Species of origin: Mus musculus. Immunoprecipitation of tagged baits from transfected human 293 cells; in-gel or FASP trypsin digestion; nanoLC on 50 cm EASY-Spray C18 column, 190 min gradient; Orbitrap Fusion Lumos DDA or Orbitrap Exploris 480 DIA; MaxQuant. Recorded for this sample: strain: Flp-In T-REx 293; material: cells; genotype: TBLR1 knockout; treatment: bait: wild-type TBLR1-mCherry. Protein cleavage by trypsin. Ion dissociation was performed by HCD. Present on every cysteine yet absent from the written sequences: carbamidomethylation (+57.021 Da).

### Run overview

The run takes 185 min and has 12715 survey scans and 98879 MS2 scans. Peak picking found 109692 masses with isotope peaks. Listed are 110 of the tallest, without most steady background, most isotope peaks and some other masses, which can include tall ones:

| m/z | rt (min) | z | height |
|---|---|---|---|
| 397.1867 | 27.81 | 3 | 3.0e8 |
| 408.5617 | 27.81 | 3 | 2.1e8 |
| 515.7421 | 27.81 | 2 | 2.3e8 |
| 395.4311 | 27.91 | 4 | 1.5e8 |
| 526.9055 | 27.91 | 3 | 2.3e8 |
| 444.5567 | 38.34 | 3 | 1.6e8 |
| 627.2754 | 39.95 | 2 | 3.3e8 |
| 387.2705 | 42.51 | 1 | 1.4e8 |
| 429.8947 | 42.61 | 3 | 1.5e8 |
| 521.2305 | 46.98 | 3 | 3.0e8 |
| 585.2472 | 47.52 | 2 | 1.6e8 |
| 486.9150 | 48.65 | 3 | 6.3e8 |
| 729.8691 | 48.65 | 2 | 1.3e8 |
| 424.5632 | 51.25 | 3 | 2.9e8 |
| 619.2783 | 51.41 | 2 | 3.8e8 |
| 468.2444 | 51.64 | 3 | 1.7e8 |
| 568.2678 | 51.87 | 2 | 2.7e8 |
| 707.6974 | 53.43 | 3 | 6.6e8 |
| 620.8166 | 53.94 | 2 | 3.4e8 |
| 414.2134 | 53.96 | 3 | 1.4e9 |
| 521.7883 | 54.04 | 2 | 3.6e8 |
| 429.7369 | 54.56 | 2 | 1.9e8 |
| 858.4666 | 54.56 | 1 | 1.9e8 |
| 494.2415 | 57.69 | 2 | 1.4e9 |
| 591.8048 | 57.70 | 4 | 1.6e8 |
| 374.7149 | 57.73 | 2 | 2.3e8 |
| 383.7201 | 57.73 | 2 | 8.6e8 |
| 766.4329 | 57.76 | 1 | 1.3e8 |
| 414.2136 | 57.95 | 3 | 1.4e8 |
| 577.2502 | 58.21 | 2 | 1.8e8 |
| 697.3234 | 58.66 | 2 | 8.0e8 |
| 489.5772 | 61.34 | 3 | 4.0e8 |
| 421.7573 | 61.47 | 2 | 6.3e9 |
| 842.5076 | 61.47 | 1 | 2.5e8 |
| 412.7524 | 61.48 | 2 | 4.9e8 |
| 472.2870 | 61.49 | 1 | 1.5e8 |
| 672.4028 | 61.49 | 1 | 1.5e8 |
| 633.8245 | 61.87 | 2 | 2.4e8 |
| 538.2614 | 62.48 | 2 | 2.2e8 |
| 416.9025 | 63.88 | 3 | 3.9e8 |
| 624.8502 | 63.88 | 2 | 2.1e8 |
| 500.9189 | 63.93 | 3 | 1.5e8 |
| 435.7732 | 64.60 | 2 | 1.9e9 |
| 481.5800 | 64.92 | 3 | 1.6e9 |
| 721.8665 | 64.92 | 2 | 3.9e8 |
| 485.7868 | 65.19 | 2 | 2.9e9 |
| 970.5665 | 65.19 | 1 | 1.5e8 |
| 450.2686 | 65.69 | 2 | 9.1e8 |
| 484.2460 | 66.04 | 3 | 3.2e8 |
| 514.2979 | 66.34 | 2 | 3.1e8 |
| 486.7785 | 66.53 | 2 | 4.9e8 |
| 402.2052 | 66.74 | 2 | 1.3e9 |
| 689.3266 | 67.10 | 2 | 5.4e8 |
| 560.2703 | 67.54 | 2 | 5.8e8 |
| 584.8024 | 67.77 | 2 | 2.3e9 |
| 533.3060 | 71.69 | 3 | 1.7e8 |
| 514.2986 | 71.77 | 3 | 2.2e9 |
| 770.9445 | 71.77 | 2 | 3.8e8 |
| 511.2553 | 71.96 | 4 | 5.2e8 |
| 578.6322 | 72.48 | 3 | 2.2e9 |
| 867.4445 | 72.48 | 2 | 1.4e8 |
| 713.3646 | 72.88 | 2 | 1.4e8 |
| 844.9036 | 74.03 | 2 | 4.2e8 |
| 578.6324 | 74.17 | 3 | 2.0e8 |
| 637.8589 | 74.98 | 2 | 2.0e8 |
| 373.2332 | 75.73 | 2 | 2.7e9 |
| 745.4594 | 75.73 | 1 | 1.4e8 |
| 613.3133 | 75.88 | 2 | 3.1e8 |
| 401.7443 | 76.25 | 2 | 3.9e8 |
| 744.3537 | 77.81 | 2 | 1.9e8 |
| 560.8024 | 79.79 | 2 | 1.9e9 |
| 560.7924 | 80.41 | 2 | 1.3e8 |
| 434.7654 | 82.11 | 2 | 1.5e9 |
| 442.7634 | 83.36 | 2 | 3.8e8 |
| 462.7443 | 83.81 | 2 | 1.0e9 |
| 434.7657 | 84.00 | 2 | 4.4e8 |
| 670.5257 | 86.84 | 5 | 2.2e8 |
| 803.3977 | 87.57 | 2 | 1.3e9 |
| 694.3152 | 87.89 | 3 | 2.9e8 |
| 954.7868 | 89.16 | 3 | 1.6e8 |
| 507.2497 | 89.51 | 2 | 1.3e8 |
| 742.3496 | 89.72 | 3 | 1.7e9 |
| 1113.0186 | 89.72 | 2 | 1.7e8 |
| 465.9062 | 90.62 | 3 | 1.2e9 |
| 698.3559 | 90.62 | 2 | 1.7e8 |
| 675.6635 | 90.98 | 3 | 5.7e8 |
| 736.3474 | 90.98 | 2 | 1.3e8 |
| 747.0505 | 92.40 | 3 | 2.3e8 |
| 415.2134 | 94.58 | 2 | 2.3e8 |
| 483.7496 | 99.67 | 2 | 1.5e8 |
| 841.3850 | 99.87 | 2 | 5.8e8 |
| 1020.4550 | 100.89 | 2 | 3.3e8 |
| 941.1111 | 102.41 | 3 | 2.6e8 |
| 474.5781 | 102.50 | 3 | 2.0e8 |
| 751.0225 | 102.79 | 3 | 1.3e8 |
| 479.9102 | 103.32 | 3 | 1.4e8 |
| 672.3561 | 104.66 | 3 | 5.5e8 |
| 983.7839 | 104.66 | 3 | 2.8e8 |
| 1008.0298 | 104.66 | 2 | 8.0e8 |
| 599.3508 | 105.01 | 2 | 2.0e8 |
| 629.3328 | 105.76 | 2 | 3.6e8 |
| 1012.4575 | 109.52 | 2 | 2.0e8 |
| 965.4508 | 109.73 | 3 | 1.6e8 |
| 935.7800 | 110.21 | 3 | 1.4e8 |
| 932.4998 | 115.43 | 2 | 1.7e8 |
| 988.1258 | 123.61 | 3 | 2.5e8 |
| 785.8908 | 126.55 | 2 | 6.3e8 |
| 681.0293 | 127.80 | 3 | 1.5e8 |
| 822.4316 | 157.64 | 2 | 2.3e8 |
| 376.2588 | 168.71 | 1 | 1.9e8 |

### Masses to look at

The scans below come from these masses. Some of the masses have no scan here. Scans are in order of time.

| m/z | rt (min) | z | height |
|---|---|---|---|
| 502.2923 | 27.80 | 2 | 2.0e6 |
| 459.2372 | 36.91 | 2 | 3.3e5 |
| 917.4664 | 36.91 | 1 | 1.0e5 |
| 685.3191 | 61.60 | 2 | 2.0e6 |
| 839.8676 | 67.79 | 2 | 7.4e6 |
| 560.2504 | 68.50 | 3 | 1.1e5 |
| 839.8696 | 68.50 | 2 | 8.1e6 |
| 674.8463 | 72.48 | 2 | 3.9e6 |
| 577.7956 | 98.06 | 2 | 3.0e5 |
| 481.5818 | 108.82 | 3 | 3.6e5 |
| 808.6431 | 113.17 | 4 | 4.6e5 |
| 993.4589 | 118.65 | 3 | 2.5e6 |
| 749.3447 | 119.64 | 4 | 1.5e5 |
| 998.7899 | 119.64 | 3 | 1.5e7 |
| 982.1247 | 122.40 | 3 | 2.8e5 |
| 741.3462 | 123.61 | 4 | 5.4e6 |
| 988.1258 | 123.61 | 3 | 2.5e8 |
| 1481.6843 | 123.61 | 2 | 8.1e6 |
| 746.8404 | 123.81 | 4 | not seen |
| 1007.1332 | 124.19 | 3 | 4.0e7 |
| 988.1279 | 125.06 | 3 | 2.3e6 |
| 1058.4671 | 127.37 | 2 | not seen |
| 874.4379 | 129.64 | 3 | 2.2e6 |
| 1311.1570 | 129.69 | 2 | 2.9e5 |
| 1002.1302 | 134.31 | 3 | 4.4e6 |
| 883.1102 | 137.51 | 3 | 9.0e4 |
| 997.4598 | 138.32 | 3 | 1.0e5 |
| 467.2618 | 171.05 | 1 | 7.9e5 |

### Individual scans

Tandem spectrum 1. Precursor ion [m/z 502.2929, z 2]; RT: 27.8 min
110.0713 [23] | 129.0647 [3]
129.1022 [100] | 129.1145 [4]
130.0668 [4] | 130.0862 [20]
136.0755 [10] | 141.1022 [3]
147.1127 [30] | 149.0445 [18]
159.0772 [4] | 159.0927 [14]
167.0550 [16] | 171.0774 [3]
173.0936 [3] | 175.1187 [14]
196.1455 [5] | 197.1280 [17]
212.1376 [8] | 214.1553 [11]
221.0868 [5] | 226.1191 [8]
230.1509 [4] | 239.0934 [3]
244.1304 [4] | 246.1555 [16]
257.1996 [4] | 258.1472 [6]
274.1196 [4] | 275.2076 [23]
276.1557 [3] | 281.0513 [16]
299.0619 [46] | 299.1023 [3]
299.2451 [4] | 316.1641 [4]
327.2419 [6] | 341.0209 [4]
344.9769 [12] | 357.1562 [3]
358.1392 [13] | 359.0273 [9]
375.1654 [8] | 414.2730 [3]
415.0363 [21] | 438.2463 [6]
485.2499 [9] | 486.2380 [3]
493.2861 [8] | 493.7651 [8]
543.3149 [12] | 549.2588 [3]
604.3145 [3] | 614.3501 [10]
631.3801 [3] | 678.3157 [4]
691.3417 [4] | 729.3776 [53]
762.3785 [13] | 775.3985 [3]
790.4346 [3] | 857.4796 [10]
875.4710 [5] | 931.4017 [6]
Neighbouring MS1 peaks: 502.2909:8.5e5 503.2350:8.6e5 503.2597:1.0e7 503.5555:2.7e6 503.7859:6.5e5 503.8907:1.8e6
Best hit: GK[Dimethyl]LSEADKK, probability 45%; else GK[Dimethyl]ISEADKK, probability 45%
I/L variants: identical fragment masses.
Marked peaks (best match):
  147.1127 y1 +K
  275.2076 y2 +K
  790.4346 y7
  214.1553 b2 +GK[Dimethyl]
  327.2419 b3 +L
  414.2730 b4 +S
  543.3149 b5 +E
  614.3501 b6 +A
  729.3776 b7 +D
  857.4796 b8 +K
  129.1022 y1-H2O
  130.0862 y1-NH3
  257.1996 y2-H2O
  196.1455 b2-H2O
  197.1280 b2-NH3
  299.2451 a3
  493.2861 prec-H2O++

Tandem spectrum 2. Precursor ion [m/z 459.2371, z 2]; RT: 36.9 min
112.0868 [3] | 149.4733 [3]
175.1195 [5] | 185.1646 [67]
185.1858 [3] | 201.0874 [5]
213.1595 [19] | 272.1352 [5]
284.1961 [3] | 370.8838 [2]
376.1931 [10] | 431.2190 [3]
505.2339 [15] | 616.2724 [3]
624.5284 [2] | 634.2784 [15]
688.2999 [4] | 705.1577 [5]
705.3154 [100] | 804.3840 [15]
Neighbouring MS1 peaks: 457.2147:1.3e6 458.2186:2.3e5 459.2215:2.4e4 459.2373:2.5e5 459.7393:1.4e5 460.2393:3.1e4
Best hit: LVAEESNR, probability 99%
Marked peaks:
  175.1195 y1 +R
  376.1931 y3 +SN
  505.2339 y4 +E
  634.2784 y5 +E
  705.3154 y6 +A
  804.3840 y7 +V
  213.1595 b2 +LV
  284.1961 b3 +A
  272.1352 y2-NH3
  616.2724 y5-H2O
  185.1646 a2
  201.0874 internal-AE
  112.0868 Imm-R-NH3

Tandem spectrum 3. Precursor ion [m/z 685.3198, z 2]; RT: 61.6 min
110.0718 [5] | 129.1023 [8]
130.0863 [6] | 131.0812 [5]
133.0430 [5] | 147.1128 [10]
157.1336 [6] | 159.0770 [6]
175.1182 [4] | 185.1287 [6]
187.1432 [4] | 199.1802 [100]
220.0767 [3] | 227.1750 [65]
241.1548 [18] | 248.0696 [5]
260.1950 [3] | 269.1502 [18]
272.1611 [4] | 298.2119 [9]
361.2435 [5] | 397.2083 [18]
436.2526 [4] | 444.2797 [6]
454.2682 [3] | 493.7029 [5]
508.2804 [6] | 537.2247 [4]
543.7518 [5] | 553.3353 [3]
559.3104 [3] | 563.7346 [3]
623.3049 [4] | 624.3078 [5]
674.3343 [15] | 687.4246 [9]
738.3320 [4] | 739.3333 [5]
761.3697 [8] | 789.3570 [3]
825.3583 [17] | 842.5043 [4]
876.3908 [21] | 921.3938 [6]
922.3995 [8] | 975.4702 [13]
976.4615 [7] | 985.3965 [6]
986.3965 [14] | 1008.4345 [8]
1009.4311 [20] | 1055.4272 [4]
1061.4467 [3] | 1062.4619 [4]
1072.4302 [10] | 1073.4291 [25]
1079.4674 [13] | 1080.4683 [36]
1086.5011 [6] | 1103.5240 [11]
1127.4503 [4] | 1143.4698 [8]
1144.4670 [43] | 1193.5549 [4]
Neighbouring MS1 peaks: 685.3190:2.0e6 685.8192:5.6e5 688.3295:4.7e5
Best hit: LLASCSDDM[Oxidation]TLK, probability 99%
Marked peaks:
  147.1128 y1 +K
  260.1950 y2 +L
  361.2435 y3 +T
  508.2804 y4 +M[Oxidation]
  623.3049 y5 +D
  738.3320 y6 +D
  825.3583 y7 +S
  985.3965 y8 +C
  1072.4302 y9 +S
  1143.4698 y10 +A
  227.1750 b2 +LL
  298.2119 b3 +A
  129.1023 y1-H2O
  130.0863 y1-NH3
  444.2797 y4-CH4SO
  559.3104 y5-CH4SO
  674.3343 y6-CH4SO
  761.3697 y7-CH4SO
  921.3938 y8-CH4SO
  1008.4345 y9-CH4SO
  1079.4674 y10-CH4SO
  199.1802 a2
  272.1611 internal-LAS
  133.0430 Imm-C(cam)

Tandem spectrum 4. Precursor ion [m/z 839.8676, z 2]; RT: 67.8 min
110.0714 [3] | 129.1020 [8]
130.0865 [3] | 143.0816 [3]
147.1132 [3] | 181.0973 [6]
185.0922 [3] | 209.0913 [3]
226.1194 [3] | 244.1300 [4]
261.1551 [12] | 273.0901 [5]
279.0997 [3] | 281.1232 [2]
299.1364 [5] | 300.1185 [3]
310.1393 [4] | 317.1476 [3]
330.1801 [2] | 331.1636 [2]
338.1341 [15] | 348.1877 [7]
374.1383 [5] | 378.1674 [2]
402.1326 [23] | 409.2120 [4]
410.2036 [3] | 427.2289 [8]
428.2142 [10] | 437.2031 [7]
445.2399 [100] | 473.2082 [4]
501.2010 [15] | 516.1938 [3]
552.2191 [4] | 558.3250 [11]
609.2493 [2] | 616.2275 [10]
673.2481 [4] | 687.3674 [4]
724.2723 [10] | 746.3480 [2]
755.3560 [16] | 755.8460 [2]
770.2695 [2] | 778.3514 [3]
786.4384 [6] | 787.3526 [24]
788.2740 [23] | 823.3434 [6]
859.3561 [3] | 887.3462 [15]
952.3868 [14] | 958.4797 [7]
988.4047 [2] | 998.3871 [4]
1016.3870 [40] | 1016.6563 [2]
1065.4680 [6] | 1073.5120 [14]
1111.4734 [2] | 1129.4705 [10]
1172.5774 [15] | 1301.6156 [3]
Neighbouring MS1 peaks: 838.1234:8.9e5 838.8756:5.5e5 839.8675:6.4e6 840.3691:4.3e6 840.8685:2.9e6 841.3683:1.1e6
Best hit: DMMEVDGDVEIPSNK, probability 99%
Marked peaks:
  147.1132 y1 +K
  261.1551 y2 +N
  348.1877 y3 +S
  445.2399 y4 +P
  558.3250 y5 +I
  687.3674 y6 +E
  786.4384 y7 +V
  958.4797 y9 +GD
  1073.5120 y10 +D
  1172.5774 y11 +V
  1301.6156 y12 +E
  129.1020 y1-H2O
  130.0865 y1-NH3
  244.1300 y2-NH3
  330.1801 y3-H2O
  331.1636 y3-NH3
  427.2289 y4-H2O
  428.2142 y4-NH3
  281.1232 internal-PSN-H2O
  299.1364 internal-PSN

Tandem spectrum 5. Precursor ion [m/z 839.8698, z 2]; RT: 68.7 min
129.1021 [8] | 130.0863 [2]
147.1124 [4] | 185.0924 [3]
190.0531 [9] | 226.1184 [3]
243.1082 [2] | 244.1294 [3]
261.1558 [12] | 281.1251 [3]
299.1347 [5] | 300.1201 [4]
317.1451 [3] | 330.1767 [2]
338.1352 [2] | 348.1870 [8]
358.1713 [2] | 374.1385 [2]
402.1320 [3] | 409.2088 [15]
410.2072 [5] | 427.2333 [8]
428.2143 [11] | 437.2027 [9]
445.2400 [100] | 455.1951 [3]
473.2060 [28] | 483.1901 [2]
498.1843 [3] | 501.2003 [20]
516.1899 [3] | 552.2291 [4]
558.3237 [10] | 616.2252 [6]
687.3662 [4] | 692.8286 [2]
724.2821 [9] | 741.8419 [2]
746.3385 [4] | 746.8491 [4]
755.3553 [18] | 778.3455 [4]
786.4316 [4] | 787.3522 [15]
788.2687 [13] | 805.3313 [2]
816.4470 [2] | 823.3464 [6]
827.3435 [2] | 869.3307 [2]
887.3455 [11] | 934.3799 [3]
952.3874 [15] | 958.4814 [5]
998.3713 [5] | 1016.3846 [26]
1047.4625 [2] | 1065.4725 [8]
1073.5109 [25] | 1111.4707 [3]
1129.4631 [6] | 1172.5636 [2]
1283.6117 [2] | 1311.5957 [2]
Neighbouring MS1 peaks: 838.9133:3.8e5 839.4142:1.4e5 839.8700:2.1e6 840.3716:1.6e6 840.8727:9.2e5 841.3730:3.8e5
The same precursor as scan 4. Recurring here: that scan's y2, y3, y4, y5, y6, y7, y9 and y10.
Best hit: DMMEVDGDVEIPSNK, probability 99%
Marked peaks:
  147.1124 y1 +K
  261.1558 y2 +N
  348.1870 y3 +S
  445.2400 y4 +P
  558.3237 y5 +I
  687.3662 y6 +E
  786.4316 y7 +V
  958.4814 y9 +GD
  1073.5109 y10 +D
  129.1021 y1-H2O
  130.0863 y1-NH3
  244.1294 y2-NH3
  330.1767 y3-H2O
  427.2333 y4-H2O
  428.2143 y4-NH3
  1283.6117 y12-H2O
  281.1251 internal-PSN-H2O
  299.1347 internal-PSN

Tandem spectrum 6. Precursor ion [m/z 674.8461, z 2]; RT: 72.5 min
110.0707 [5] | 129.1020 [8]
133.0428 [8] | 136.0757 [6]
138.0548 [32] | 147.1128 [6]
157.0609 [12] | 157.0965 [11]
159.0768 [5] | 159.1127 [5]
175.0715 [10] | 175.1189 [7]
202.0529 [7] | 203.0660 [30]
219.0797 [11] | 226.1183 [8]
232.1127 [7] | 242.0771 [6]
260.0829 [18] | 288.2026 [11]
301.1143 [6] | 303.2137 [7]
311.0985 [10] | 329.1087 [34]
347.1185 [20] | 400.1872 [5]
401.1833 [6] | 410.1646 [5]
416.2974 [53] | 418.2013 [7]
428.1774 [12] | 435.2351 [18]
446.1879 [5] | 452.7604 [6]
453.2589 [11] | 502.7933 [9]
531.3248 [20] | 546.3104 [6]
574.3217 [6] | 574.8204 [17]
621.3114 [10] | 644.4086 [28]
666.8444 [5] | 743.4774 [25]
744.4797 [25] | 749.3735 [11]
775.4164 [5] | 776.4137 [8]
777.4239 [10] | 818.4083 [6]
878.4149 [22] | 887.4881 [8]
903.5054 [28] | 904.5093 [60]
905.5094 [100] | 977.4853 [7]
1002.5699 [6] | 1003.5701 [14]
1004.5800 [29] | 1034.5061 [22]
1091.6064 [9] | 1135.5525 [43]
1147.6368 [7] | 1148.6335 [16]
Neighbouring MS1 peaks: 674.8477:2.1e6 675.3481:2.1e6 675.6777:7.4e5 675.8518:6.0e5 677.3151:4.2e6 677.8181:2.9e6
Best hit: SDGSVCVLDLRK, probability 99%
Marked peaks:
  147.1128 y1 +K
  303.2137 y2 +R
  416.2974 y3 +L
  531.3248 y4 +D
  644.4086 y5 +L
  743.4774 y6 +V
  903.5054 y7 +C
  1002.5699 y8 +V
  203.0660 b2 +SD
  347.1185 b4 +GS
  446.1879 b5 +V
  129.1020 y1-H2O
  242.0771 b3-H2O
  329.1087 b4-H2O
  428.1774 b5-H2O
  175.0715 a2
  133.0428 Imm-C(cam)

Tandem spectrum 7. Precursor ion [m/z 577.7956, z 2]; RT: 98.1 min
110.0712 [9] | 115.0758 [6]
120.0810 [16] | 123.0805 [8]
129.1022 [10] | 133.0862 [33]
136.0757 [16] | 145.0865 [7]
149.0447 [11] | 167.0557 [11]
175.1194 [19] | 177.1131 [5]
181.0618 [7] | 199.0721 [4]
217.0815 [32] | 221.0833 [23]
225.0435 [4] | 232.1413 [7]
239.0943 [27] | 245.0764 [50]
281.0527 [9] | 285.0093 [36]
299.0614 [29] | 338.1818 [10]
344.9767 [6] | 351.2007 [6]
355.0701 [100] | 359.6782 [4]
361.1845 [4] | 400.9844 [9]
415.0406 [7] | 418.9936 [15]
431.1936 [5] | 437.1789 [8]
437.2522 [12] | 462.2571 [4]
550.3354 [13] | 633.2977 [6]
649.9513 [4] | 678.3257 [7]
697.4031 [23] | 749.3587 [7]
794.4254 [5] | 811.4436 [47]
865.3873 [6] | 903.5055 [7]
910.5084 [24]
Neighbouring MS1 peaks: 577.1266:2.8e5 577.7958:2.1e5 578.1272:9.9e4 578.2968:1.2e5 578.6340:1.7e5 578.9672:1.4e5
Best hit: DEVNFLVYR, probability 99%
Marked peaks:
  175.1194 y1 +R
  338.1818 y2 +Y
  437.2522 y3 +V
  550.3354 y4 +L
  697.4031 y5 +F
  811.4436 y6 +N
  910.5084 y7 +V
  245.0764 b2 +DE
  794.4254 y6-NH3
  217.0815 a2
  361.1845 internal-VNF
  120.0810 Imm-F
  136.0757 Imm-Y

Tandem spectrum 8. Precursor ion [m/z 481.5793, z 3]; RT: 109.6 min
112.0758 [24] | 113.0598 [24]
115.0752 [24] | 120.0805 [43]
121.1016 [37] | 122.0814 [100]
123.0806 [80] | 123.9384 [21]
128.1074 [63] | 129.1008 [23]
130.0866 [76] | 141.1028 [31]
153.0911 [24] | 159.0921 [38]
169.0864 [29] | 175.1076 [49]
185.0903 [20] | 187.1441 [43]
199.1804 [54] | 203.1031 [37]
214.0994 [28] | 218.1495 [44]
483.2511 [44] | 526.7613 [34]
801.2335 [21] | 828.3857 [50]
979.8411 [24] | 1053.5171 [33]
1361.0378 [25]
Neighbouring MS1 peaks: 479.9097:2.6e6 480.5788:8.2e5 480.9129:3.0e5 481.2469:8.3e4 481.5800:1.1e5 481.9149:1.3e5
Best hit: no peptide assigned

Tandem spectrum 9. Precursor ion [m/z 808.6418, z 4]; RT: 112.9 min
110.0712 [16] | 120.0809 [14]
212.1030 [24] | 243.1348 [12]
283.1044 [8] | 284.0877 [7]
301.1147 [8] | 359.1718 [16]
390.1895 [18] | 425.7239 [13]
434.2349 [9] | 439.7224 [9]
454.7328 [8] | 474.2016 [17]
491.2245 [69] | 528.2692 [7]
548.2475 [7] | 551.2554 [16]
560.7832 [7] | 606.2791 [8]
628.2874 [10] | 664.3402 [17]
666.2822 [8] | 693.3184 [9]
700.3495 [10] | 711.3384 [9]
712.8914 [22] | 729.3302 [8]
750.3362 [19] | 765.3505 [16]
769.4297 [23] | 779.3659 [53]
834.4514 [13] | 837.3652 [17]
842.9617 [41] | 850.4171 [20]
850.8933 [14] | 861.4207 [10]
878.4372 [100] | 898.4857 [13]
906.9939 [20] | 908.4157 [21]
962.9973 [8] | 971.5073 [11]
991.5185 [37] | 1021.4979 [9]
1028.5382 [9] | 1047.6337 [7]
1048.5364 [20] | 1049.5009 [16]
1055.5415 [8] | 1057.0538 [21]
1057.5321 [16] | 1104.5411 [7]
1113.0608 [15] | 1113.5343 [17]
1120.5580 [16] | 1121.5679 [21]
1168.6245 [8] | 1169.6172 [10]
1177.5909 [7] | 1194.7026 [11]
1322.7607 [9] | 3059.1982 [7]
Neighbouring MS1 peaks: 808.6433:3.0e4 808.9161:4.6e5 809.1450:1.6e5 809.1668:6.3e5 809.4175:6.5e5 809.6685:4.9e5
Best hit: LRGHESEVFICAWNPVSDLLASGSGDSTAR, probability 90%
Marked peaks:
  434.2349 y4
  606.2791 y6 +GD
  693.3184 y7 +S
  750.3362 y8 +G
  837.3652 y9 +S
  908.4157 y10 +A
  1021.4979 y11 +L
  454.7328 b8++
  1055.5415 b9 +F
  528.2692 b9++
  1168.6245 b10 +I
  700.3495 b12++ +CA
  850.4171 b14++ +WN
  1049.5009 b18++
  110.0712 Imm-H
  120.0809 Imm-F

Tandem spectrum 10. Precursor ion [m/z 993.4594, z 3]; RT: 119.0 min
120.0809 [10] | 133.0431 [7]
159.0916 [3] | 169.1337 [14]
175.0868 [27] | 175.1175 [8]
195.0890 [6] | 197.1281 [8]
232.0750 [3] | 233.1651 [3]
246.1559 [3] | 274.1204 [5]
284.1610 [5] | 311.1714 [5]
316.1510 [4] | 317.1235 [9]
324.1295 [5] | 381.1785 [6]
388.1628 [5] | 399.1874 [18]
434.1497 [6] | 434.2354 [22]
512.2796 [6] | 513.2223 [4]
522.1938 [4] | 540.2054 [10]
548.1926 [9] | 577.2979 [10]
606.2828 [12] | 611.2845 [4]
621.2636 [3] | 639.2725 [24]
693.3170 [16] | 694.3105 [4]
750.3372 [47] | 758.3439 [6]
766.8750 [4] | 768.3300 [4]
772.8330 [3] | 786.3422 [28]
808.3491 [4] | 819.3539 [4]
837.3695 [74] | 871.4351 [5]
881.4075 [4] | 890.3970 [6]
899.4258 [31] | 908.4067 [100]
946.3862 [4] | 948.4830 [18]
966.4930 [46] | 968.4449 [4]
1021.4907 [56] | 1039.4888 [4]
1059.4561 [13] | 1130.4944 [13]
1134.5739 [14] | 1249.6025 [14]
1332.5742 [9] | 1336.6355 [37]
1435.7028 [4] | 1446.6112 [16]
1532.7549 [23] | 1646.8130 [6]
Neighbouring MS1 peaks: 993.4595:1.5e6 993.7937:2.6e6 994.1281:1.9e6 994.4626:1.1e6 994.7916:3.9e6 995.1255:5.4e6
Relative to scan 9, the neutral mass is about 253.18 Da lighter. The peaks in common include that scan's y4, y6, y7, y8, y9, y10 and y11.
Best hit: GHESEVFICAW[Oxidation]NPVSDLLASGSGDSTAR, probability 90%
Marked peaks:
  175.1175 y1 +R
  246.1559 y2 +A
  434.2354 y4 +ST
  606.2828 y6 +GD
  693.3170 y7 +S
  750.3372 y8 +G
  837.3695 y9 +S
  908.4067 y10 +A
  1021.4907 y11 +L
  1134.5739 y12 +L
  1249.6025 y13 +D
  1336.6355 y14 +S
  1435.7028 y15 +V
  1532.7549 y16 +P
  766.8750 y16++
  195.0890 b2 +GH
  324.1295 b3 +E
  540.2054 b5 +SE
  639.2725 b6 +V
  786.3422 b7 +F
  899.4258 b8 +I
  1059.4561 b9 +C
  1130.4944 b10 +A
  1332.5742 b11 +W[Oxidation]
  1446.6112 b12 +N
  819.3539 y9-H2O
  890.3970 y10-H2O
  522.1938 b5-H2O
  621.2636 b6-H2O
  768.3300 b7-H2O
  881.4075 b8-H2O
  758.3439 a7
  871.4351 a8
  169.1337 internal-PV-CO
  197.1281 internal-PV
  232.0750 internal-CA
  274.1204 internal-IC
  284.1610 internal-PVS
  311.1714 internal-NPV
  316.1510 internal-SEV
  317.1235 internal-W[Oxidation]N
  388.1628 internal-AW[Oxidation]N
  399.1874 internal-PVSD
  434.1497 internal-CAW[Oxidation]
  548.1926 internal-CAW[Oxidation]N
  120.0809 Imm-F
  133.0431 Imm-C(cam)
  159.0916 Imm-W

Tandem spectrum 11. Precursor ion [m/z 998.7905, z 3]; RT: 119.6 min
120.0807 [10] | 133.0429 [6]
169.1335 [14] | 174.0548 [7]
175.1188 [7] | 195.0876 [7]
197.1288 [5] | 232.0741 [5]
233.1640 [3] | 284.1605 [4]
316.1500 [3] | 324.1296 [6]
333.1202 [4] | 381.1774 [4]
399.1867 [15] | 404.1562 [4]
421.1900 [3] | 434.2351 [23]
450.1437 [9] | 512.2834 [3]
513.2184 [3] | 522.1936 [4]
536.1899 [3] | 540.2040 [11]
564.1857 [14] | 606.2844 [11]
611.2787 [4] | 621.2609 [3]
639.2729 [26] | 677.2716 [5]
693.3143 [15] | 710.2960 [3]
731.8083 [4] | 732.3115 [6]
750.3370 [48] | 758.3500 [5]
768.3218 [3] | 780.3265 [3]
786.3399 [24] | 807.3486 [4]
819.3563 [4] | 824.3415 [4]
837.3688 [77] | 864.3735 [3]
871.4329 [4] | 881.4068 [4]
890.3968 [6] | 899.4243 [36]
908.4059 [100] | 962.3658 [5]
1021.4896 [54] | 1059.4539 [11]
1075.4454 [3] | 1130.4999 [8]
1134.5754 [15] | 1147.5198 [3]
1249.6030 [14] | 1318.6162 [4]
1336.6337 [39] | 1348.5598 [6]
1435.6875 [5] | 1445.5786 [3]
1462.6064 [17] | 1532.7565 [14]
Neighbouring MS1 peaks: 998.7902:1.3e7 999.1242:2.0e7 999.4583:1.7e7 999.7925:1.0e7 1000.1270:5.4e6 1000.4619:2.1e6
Relative to scan 10, the neutral mass is about 15.99 Da heavier. The peaks in common include that scan's y8, y9, y10, y11, y12, y13, y14 and y16. Shifted by that mass: scan 10's b11 to 1348.5598, b12 to 1462.6064.
Best hit: GHESEVFICAW[Dioxidation]NPVSDLLASGSGDSTAR, probability 90%
Marked peaks:
  175.1188 y1 +R
  434.2351 y4 +STA
  606.2844 y6 +GD
  693.3143 y7 +S
  750.3370 y8 +G
  837.3688 y9 +S
  908.4059 y10 +A
  1021.4896 y11 +L
  1134.5754 y12 +L
  1249.6030 y13 +D
  1336.6337 y14 +S
  1532.7565 y16 +PV
  195.0876 b2 +GH
  324.1296 b3 +E
  540.2040 b5 +SE
  639.2729 b6 +V
  786.3399 b7 +F
  899.4243 b8 +I
  1059.4539 b9 +C
  1130.4999 b10 +A
  1348.5598 b11 +W[Dioxidation]
  1462.6064 b12 +N
  731.8083 b12++
  780.3265 b13++ +P
  819.3563 y9-H2O
  890.3968 y10-H2O
  1318.6162 y14-H2O
  522.1936 b5-H2O
  621.2609 b6-H2O
  881.4068 b8-H2O
  1445.5786 b12-NH3
  864.3735 b15-H2O++
  611.2787 a6
  758.3500 a7
  871.4329 a8
  169.1335 internal-PV-CO
  197.1288 internal-PV
  232.0741 internal-CA
  284.1605 internal-PVS
  316.1500 internal-SEV
  333.1202 internal-W[Dioxidation]N
  399.1867 internal-PVSD
  404.1562 internal-AW[Dioxidation]N
  421.1900 internal-FIC
  450.1437 internal-CAW[Dioxidation]
  564.1857 internal-CAW[Dioxidation]N
  120.0807 Imm-F
  133.0429 Imm-C(cam)
  732.3115 b12++ isotope

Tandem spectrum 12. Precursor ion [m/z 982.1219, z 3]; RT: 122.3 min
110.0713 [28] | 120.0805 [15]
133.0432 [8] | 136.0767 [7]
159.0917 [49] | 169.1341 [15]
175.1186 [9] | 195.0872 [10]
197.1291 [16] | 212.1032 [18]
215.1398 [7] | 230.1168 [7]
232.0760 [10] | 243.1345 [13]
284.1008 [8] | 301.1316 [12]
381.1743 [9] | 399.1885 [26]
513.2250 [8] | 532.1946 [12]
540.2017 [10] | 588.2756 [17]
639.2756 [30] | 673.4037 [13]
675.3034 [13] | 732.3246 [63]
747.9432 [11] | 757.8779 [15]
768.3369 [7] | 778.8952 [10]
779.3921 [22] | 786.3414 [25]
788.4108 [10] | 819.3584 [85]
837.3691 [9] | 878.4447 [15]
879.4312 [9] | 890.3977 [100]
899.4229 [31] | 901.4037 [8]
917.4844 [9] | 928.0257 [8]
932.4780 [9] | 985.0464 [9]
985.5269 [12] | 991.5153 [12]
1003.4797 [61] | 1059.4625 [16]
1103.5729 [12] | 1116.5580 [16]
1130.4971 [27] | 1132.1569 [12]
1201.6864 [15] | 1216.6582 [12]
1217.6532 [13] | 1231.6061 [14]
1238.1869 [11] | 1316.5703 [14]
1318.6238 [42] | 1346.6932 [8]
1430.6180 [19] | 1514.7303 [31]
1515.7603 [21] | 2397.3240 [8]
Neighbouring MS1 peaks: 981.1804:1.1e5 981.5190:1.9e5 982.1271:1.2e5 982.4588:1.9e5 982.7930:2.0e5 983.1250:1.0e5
Best hit: GHESEVFICAWNPVSDLLASGSGD[Dehydrated]STAR, probability 35%; else GHESEVFICAWNPVSDLLASGSGDST[Dehydrated]AR, probability 30%; else GHESEVFICAWNPVSDLLASGSGDS[Dehydrated]TAR, probability 20%; else none of these, probability 15%
Localization is not certain.
Marked peaks (best match):
  175.1186 y1 +R
  588.2756 y6
  675.3034 y7 +S
  732.3246 y8 +G
  819.3584 y9 +S
  890.3977 y10 +A
  1003.4797 y11 +L
  1116.5580 y12 +L
  1231.6061 y13 +D
  1318.6238 y14 +S
  1514.7303 y16 +PV
  757.8779 y16++
  195.0872 b2 +GH
  540.2017 b5 +ESE
  639.2756 b6 +V
  786.3414 b7 +F
  899.4229 b8 +I
  1059.4625 b9 +C
  1130.4971 b10 +A
  1316.5703 b11 +W
  1430.6180 b12 +N
  768.3369 b7-H2O
  169.1341 internal-PV-CO
  197.1291 internal-PV
  212.1032 internal-NP
  232.0760 internal-CA
  301.1316 internal-WN
  399.1885 internal-PVSD
  532.1946 internal-CAWN
  110.0713 Imm-H
  120.0805 Imm-F
  133.0432 Imm-C(cam)
  159.0917 Imm-W

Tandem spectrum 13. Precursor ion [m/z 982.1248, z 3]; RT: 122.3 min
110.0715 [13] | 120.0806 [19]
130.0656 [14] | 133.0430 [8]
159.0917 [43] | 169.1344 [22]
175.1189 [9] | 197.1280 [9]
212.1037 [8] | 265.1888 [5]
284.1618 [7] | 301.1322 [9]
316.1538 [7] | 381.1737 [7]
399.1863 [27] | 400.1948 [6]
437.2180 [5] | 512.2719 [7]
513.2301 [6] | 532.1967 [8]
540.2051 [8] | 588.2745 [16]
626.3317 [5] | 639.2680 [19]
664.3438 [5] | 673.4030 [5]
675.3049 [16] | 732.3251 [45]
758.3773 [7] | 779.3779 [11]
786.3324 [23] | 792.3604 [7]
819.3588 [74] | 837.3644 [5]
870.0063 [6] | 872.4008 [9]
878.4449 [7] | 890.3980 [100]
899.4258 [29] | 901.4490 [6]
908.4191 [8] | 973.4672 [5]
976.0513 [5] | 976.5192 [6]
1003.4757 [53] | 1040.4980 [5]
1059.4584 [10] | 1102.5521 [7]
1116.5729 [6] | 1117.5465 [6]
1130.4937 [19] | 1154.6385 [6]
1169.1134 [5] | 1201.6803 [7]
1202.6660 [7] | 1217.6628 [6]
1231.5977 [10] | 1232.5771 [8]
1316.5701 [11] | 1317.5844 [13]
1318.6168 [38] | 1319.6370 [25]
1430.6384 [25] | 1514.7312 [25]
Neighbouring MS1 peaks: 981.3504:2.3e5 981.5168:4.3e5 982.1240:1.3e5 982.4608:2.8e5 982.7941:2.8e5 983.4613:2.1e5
Best hit: unknown

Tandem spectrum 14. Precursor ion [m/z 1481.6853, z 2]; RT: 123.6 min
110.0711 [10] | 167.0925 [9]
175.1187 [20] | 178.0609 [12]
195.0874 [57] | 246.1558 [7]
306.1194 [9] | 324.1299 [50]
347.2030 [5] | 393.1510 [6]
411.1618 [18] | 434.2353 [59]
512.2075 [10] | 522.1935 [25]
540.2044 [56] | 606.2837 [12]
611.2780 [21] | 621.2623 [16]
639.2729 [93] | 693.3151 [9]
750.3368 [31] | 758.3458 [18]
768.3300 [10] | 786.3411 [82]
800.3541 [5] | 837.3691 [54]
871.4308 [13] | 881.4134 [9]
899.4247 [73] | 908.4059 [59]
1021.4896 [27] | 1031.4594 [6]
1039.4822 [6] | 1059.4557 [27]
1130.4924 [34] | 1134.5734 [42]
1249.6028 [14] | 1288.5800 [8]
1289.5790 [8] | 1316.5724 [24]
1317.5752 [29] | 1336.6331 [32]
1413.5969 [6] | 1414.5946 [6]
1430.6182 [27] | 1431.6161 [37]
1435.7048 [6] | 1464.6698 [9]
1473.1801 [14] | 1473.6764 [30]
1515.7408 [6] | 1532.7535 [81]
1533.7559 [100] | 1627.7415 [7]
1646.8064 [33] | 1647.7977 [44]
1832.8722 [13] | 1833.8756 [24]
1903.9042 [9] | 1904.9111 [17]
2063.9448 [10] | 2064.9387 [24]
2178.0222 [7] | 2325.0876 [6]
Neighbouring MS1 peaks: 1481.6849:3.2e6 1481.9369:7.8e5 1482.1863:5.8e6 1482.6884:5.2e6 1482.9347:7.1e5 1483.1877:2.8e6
Compared with scan 10, this peptide measures about 16.00 Da lighter. Shared peaks include that scan's y9, y10, y11, y12, y13, y14, y15 and y16. Moved by the same mass: scan 10's b11 to 1316.5724, b12 to 1430.6182.
Best hit: GHESEVFICAWNPVSDLLASGSGDSTAR, probability 99%
Marked peaks:
  175.1187 y1 +R
  246.1558 y2 +A
  347.2030 y3 +T
  434.2353 y4 +S
  606.2837 y6 +GD
  693.3151 y7 +S
  750.3368 y8 +G
  837.3691 y9 +S
  908.4059 y10 +A
  1021.4896 y11 +L
  1134.5734 y12 +L
  1249.6028 y13 +D
  1336.6331 y14 +S
  1435.7048 y15 +V
  1532.7535 y16 +P
  1646.8064 y17 +N
  1832.8722 y18 +W
  1903.9042 y19 +A
  2063.9448 y20 +C
  195.0874 b2 +GH
  324.1299 b3 +E
  411.1618 b4 +S
  540.2044 b5 +E
  639.2729 b6 +V
  786.3411 b7 +F
  899.4247 b8 +I
  1059.4557 b9 +C
  1130.4924 b10 +A
  1316.5724 b11 +W
  1430.6182 b12 +N
  306.1194 b3-H2O
  393.1510 b4-H2O
  522.1935 b5-H2O
  621.2623 b6-H2O
  768.3300 b7-H2O
  881.4134 b8-H2O
  1413.5969 b12-NH3
  167.0925 a2
  512.2075 a5
  611.2780 a6
  758.3458 a7
  871.4308 a8
  1031.4594 a9
  1288.5800 a11
  1473.1801 prec-NH3++
  110.0711 Imm-H
  1289.5790 a11 isotope
  1317.5752 b11 isotope
  1414.5946 b12-NH3 isotope
  1431.6161 b12 isotope
  1473.6764 prec-NH3++ isotope
  1533.7559 y16 isotope
  1647.7977 y17 isotope
  1833.8756 y18 isotope
  1904.9111 y19 isotope
  2064.9387 y20 isotope

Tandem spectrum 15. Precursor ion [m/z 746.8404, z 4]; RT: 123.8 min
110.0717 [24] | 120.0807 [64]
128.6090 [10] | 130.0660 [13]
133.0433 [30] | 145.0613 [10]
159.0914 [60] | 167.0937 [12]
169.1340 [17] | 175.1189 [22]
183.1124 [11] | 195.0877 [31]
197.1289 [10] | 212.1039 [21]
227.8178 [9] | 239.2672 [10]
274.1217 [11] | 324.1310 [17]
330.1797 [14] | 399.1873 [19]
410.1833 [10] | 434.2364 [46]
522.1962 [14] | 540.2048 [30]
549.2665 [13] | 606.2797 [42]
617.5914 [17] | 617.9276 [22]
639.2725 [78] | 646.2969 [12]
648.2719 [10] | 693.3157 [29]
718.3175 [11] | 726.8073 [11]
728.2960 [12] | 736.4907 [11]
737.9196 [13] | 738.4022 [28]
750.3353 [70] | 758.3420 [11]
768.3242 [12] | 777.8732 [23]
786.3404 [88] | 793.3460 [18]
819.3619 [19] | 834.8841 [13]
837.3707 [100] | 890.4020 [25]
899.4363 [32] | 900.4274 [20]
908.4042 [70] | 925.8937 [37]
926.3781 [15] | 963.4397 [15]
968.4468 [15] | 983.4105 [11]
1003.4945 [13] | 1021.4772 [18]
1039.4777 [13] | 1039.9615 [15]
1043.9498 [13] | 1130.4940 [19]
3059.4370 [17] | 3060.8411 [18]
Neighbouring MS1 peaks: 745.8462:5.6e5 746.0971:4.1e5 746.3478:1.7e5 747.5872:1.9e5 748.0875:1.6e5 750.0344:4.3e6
Against scan 14, the neutral mass is about 21.98 Da heavier. Recurring here: scan 14's b10, y1, y4, y6, y7, y8, y9 and y10.
Best hit: GHESEVFICAWNPVSDLLASGSGDSTAR + a sodium ion in place of a proton (+21.982 Da) (site open), probability 90%
Marked peaks:
  175.1189 y1 +R
  434.2364 y4 +STA
  549.2665 y5 +D
  606.2797 y6 +G
  693.3157 y7 +S
  750.3353 y8 +G
  837.3707 y9 +S
  908.4042 y10 +A
  777.8732 y16++
  195.0877 b2 +GH
  324.1310 b3 +E
  540.2048 b5 +SE
  639.2725 b6 +V
  786.3404 b7 +F
  1130.4940 b10 +ICA
  925.8937 b16++
  330.1797 y3-NH3
  819.3619 y9-H2O
  410.1833 y9-H2O++
  890.4020 y10-H2O
  522.1962 b5-H2O
  768.3242 b7-H2O
  167.0937 a2
  758.3420 a7
  145.0613 internal-SG
  169.1340 internal-PV-CO
  197.1289 internal-PV
  212.1039 internal-NP
  274.1217 internal-IC
  110.0717 Imm-H
  120.0807 Imm-F
  133.0433 Imm-C(cam)
  159.0914 Imm-W

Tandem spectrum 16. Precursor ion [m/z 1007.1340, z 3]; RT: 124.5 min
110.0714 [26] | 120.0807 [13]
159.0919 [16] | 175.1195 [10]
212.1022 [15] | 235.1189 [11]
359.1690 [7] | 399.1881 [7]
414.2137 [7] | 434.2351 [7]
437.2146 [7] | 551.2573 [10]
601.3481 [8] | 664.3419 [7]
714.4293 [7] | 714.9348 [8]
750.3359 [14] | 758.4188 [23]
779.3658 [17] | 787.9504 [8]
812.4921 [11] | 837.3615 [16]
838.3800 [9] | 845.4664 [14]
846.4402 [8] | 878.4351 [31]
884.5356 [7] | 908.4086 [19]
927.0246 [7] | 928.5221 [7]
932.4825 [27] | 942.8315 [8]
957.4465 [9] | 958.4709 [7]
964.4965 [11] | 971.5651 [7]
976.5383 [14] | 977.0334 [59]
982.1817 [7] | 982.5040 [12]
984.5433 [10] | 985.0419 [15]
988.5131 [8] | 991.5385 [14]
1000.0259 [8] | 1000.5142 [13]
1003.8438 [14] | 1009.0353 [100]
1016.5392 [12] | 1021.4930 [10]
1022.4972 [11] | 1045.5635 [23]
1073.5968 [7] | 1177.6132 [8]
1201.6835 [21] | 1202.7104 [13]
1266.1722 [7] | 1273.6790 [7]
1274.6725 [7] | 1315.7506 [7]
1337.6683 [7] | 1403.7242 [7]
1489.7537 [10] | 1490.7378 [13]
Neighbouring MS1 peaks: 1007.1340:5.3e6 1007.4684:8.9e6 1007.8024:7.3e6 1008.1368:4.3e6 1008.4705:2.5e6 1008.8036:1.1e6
Best hit: unassigned

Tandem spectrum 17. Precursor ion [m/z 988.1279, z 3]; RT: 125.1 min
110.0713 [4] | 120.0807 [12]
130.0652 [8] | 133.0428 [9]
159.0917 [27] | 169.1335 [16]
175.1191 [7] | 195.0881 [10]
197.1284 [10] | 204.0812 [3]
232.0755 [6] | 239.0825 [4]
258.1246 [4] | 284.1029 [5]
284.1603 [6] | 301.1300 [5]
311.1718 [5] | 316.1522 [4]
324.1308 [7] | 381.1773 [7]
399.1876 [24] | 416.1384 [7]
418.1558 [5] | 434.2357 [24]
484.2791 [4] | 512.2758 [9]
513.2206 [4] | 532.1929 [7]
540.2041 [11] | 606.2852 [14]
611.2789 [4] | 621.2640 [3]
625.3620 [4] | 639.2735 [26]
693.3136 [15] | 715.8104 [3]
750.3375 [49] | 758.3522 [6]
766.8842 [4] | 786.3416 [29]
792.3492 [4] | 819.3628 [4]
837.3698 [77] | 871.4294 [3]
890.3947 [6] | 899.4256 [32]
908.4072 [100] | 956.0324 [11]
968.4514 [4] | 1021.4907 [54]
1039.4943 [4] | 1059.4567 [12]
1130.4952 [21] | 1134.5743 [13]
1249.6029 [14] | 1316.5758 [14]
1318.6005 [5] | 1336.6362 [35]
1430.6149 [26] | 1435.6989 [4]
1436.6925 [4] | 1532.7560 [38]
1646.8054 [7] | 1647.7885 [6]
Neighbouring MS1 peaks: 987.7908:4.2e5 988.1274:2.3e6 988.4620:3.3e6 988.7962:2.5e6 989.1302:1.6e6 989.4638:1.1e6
Same neutral mass as scan 14, at another charge. Recurring here: that scan's y10, y11, y12, y13, y14, y15, y16 and y17.
Best hit: GHESEVFICAWNPVSDLLASGSGDSTAR, probability 99%
Marked peaks:
  175.1191 y1 +R
  434.2357 y4 +STA
  606.2852 y6 +GD
  693.3136 y7 +S
  750.3375 y8 +G
  837.3698 y9 +S
  908.4072 y10 +A
  1021.4907 y11 +L
  1134.5743 y12 +L
  1249.6029 y13 +D
  1336.6362 y14 +S
  1435.6989 y15 +V
  1532.7560 y16 +P
  766.8842 y16++
  1646.8054 y17 +N
  195.0881 b2 +GH
  324.1308 b3 +E
  540.2041 b5 +SE
  639.2735 b6 +V
  786.3416 b7 +F
  899.4256 b8 +I
  1059.4567 b9 +C
  1130.4952 b10 +A
  1316.5758 b11 +W
  1430.6149 b12 +N
  715.8104 b12++
  819.3628 y9-H2O
  890.3947 y10-H2O
  621.2640 b6-H2O
  611.2789 a6
  758.3522 a7
  871.4294 a8
  169.1335 internal-PV-CO
  197.1284 internal-PV
  204.0812 internal-CA-CO
  232.0755 internal-CA
  258.1246 internal-AW
  284.1603 internal-PVS
  301.1300 internal-WN
  311.1718 internal-NPV
  316.1522 internal-SEV
  399.1876 internal-PVSD
  418.1558 internal-CAW
  110.0713 Imm-H
  120.0807 Imm-F
  133.0428 Imm-C(cam)
  159.0917 Imm-W
  1436.6925 y15 isotope

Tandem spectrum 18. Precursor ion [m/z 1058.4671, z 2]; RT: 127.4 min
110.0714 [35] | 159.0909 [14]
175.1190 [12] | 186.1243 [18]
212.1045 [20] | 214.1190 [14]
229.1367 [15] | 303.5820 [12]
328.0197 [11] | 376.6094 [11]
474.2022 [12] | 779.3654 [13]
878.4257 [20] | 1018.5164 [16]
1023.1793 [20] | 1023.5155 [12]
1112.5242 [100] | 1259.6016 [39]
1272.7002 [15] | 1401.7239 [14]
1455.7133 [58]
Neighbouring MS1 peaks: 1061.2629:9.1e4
Best hit: NVGDDCPVFPGLFEFCSR, probability 90%
Marked peaks:
  175.1190 y1 +R
  1112.5242 y9
  1259.6016 y10 +F
  1455.7133 y12 +PV
  214.1190 b2 +NV
  186.1243 a2

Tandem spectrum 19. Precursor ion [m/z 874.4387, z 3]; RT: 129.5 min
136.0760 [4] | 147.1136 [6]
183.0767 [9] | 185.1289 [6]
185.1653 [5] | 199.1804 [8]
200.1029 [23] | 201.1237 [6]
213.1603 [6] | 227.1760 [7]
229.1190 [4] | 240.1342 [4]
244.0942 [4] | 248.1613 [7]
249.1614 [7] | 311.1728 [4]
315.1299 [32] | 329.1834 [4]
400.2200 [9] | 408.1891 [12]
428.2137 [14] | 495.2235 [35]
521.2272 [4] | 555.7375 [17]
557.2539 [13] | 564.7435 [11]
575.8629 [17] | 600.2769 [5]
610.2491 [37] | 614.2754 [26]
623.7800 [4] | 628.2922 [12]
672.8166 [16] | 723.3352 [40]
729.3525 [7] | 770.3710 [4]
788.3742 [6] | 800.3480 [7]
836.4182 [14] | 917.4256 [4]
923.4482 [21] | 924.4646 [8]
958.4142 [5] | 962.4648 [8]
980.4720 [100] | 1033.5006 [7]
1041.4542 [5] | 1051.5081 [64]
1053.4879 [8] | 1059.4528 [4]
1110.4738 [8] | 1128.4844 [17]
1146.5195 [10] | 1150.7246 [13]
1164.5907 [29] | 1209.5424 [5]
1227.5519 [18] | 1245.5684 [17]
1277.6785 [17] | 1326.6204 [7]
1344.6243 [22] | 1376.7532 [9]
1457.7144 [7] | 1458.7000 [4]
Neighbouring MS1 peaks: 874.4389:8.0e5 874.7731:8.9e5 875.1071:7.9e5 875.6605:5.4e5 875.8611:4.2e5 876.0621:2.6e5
Best hit: AQDIEAGDGTTSVVIIAGSLLDSCTK, probability 99%
Marked peaks:
  147.1136 y1 +K
  248.1613 y2 +T
  408.1891 y3 +C
  495.2235 y4 +S
  610.2491 y5 +D
  723.3352 y6 +L
  836.4182 y7 +L
  923.4482 y8 +S
  980.4720 y9 +G
  1051.5081 y10 +A
  1164.5907 y11 +I
  1277.6785 y12 +I
  1376.7532 y13 +V
  200.1029 b2 +AQ
  315.1299 b3 +D
  428.2137 b4 +I
  557.2539 b5 +E
  628.2922 b6 +A
  800.3480 b8 +GD
  958.4142 b10 +GT
  1059.4528 b11 +T
  1245.5684 b13 +SV
  1344.6243 b14 +V
  1457.7144 b15 +I
  962.4648 y9-H2O
  1033.5006 y10-H2O
  183.0767 b2-NH3
  1041.4542 b11-H2O
  1128.4844 b12-H2O
  1227.5519 b13-H2O
  1326.6204 b14-H2O
  400.2200 a4
  185.1289 internal-IA
  185.1653 internal-VI-CO
  199.1804 internal-II-CO
  201.1237 internal-SL
  213.1603 internal-VI
  227.1760 internal-II
  229.1190 internal-DI
  244.0942 internal-QD
  329.1834 internal-IAGS

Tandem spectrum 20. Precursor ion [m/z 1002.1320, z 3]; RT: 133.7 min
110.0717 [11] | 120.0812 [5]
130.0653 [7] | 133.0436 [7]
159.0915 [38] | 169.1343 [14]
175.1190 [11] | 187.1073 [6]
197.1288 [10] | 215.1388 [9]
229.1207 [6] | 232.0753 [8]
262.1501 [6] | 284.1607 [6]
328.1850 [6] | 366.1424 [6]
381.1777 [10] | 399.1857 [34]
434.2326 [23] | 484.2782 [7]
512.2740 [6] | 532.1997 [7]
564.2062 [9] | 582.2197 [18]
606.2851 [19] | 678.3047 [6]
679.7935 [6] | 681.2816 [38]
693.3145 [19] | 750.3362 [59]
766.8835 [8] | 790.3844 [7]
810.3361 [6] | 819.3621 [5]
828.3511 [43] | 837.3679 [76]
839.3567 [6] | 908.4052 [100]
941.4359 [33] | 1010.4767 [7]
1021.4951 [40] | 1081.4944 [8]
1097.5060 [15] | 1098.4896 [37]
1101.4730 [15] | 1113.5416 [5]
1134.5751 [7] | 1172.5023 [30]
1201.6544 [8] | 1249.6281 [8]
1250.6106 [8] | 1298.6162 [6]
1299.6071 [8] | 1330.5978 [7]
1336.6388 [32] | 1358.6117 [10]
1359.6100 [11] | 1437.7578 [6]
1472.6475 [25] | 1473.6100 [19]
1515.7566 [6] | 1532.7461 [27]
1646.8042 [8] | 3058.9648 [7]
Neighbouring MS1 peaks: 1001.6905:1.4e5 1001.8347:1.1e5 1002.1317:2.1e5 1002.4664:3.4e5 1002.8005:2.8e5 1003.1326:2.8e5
Compared with scan 17, this peptide measures about 42.01 Da heavier. Shared peaks include scan 17's y9, y10, y11, y12, y14, y16, y16++ and y17. Moved by the same mass: scan 17's b3 to 366.1424, b5 to 582.2197, b6 to 681.2816, b7 to 828.3511, b8 to 941.4359.
Best hit: [Acetyl]-GHESEVFICAWNPVSDLLASGSGDSTAR, probability 85%; else none of these, probability 15%
Marked peaks:
  175.1190 y1 +R
  434.2326 y4 +STA
  606.2851 y6 +GD
  693.3145 y7 +S
  750.3362 y8 +G
  837.3679 y9 +S
  908.4052 y10 +A
  1021.4951 y11 +L
  1134.5751 y12 +L
  1336.6388 y14 +SD
  1532.7461 y16 +PV
  766.8835 y16++
  1646.8042 y17 +N
  366.1424 b3 +[Acetyl]-GHE
  582.2197 b5 +SE
  681.2816 b6 +V
  828.3511 b7 +F
  941.4359 b8 +I
  1101.4730 b9 +C
  1172.5023 b10 +A
  679.7935 b11++ +W
  1472.6475 b12 +N
  819.3621 y9-H2O
  564.2062 b5-H2O
  810.3361 b7-H2O
  169.1343 internal-PV-CO
  187.1073 internal-VS
  197.1288 internal-PV
  232.0753 internal-CA
  284.1607 internal-PVS
  399.1857 internal-PVSD
  512.2740 internal-PVSDL
  532.1997 internal-CAWN
  110.0717 Imm-H
  120.0812 Imm-F
  133.0436 Imm-C(cam)
  159.0915 Imm-W

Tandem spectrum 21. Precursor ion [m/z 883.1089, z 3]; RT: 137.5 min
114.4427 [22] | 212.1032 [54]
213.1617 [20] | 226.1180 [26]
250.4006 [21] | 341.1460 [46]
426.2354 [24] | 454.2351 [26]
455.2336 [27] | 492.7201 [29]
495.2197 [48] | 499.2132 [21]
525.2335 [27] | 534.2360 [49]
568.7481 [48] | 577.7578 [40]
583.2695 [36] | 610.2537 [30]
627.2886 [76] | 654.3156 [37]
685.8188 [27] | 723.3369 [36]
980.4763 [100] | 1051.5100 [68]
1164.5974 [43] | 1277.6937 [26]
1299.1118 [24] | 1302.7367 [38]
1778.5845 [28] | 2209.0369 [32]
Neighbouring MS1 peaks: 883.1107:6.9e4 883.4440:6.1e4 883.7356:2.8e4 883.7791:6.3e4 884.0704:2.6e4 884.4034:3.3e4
Best hit: [Delta:H(2)C(2)]-AQDIEAGDGTTSVVIIAGSLLDSCTK, probability 40%; else none of these, probability 60%
Marked peaks:
  495.2197 y4
  610.2537 y5 +D
  723.3369 y6 +L
  980.4763 y9 +GSL
  1051.5100 y10 +A
  1164.5974 y11 +I
  1277.6937 y12 +I
  226.1180 b2 +[Delta:H(2)C(2)]-AQ
  341.1460 b3 +D
  454.2351 b4 +I
  583.2695 b5 +E
  654.3156 b6 +A
  426.2354 a4
  213.1617 internal-VI

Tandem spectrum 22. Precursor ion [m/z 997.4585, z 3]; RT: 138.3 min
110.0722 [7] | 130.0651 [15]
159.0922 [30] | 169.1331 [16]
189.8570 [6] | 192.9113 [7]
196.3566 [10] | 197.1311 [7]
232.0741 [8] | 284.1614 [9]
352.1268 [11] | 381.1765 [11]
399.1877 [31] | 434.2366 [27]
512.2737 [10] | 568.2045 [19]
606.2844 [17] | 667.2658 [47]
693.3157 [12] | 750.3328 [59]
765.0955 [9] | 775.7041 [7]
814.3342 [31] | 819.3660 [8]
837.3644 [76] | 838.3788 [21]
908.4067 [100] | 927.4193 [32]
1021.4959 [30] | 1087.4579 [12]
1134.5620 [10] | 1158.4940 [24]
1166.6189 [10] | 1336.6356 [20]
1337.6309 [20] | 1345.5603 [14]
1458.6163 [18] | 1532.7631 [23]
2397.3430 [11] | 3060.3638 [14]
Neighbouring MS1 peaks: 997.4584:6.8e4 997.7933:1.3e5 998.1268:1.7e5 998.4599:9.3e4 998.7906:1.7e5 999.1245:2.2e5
Relative to scan 17, the neutral mass is about 27.99 Da heavier. Shared peaks include that scan's y7, y8, y9, y10, y11, y12, y14 and y16. Shifted by that mass: that scan's b3 to 352.1268, b5 to 568.2045, b6 to 667.2658, b7 to 814.3342, b8 to 927.4193.
Best hit: [Formyl]-GHESEVFICAWNPVSDLLASGSGDSTAR, probability 85%; else none of these, probability 15%
Marked peaks:
  434.2366 y4
  606.2844 y6 +GD
  693.3157 y7 +S
  750.3328 y8 +G
  837.3644 y9 +S
  908.4067 y10 +A
  1021.4959 y11 +L
  1134.5620 y12 +L
  1336.6356 y14 +SD
  1532.7631 y16 +PV
  352.1268 b3 +[Formyl]-GHE
  568.2045 b5 +SE
  667.2658 b6 +V
  814.3342 b7 +F
  927.4193 b8 +I
  1087.4579 b9 +C
  1158.4940 b10 +A
  1458.6163 b12 +WN
  819.3660 y9-H2O
  232.0741 internal-CA
  284.1614 internal-PVS
  399.1877 internal-PVSD
  512.2737 internal-PVSDL
  110.0722 Imm-H
  159.0922 Imm-W
  1337.6309 y14 isotope

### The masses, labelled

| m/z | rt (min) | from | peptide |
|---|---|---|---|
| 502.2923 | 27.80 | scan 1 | GK[Dimethyl]LSEADKK (I or L uncertain) |
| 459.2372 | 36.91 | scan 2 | LVAEESNR |
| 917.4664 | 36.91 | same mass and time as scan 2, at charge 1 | LVAEESNR |
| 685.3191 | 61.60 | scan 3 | LLASCSDDM[Oxidation]TLK |
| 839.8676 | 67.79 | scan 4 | DMMEVDGDVEIPSNK |
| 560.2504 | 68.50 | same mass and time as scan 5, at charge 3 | DMMEVDGDVEIPSNK |
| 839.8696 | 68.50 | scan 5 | DMMEVDGDVEIPSNK |
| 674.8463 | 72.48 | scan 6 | SDGSVCVLDLRK |
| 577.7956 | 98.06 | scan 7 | DEVNFLVYR |
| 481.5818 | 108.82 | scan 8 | unknown |
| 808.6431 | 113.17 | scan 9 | LRGHESEVFICAWNPVSDLLASGSGDSTAR |
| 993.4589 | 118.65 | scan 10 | GHESEVFICAW[Oxidation]NPVSDLLASGSGDSTAR |
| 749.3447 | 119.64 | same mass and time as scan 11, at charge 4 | GHESEVFICAW[Dioxidation]NPVSDLLASGSGDSTAR |
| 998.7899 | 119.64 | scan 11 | GHESEVFICAW[Dioxidation]NPVSDLLASGSGDSTAR |
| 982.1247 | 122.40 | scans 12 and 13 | GHESEVFICAWNPVSDLLASGSGD[Dehydrated]STAR (site uncertain) |
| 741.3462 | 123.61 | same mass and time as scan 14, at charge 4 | GHESEVFICAWNPVSDLLASGSGDSTAR |
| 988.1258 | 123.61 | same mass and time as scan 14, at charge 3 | GHESEVFICAWNPVSDLLASGSGDSTAR |
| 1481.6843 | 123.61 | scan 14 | GHESEVFICAWNPVSDLLASGSGDSTAR |
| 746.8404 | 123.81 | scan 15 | GHESEVFICAWNPVSDLLASGSGDSTAR + a sodium ion in place of a proton (+21.982 Da) (site open) |
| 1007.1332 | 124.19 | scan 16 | unknown |
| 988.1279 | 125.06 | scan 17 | GHESEVFICAWNPVSDLLASGSGDSTAR |
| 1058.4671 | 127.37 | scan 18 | NVGDDCPVFPGLFEFCSR |
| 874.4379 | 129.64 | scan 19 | AQDIEAGDGTTSVVIIAGSLLDSCTK |
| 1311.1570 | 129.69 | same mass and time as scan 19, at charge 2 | AQDIEAGDGTTSVVIIAGSLLDSCTK |
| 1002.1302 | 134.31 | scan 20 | [Acetyl]-GHESEVFICAWNPVSDLLASGSGDSTAR |
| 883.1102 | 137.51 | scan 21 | [Delta:H(2)C(2)]-AQDIEAGDGTTSVVIIAGSLLDSCTK (only a guess) |
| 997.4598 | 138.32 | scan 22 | [Formyl]-GHESEVFICAWNPVSDLLASGSGDSTAR |
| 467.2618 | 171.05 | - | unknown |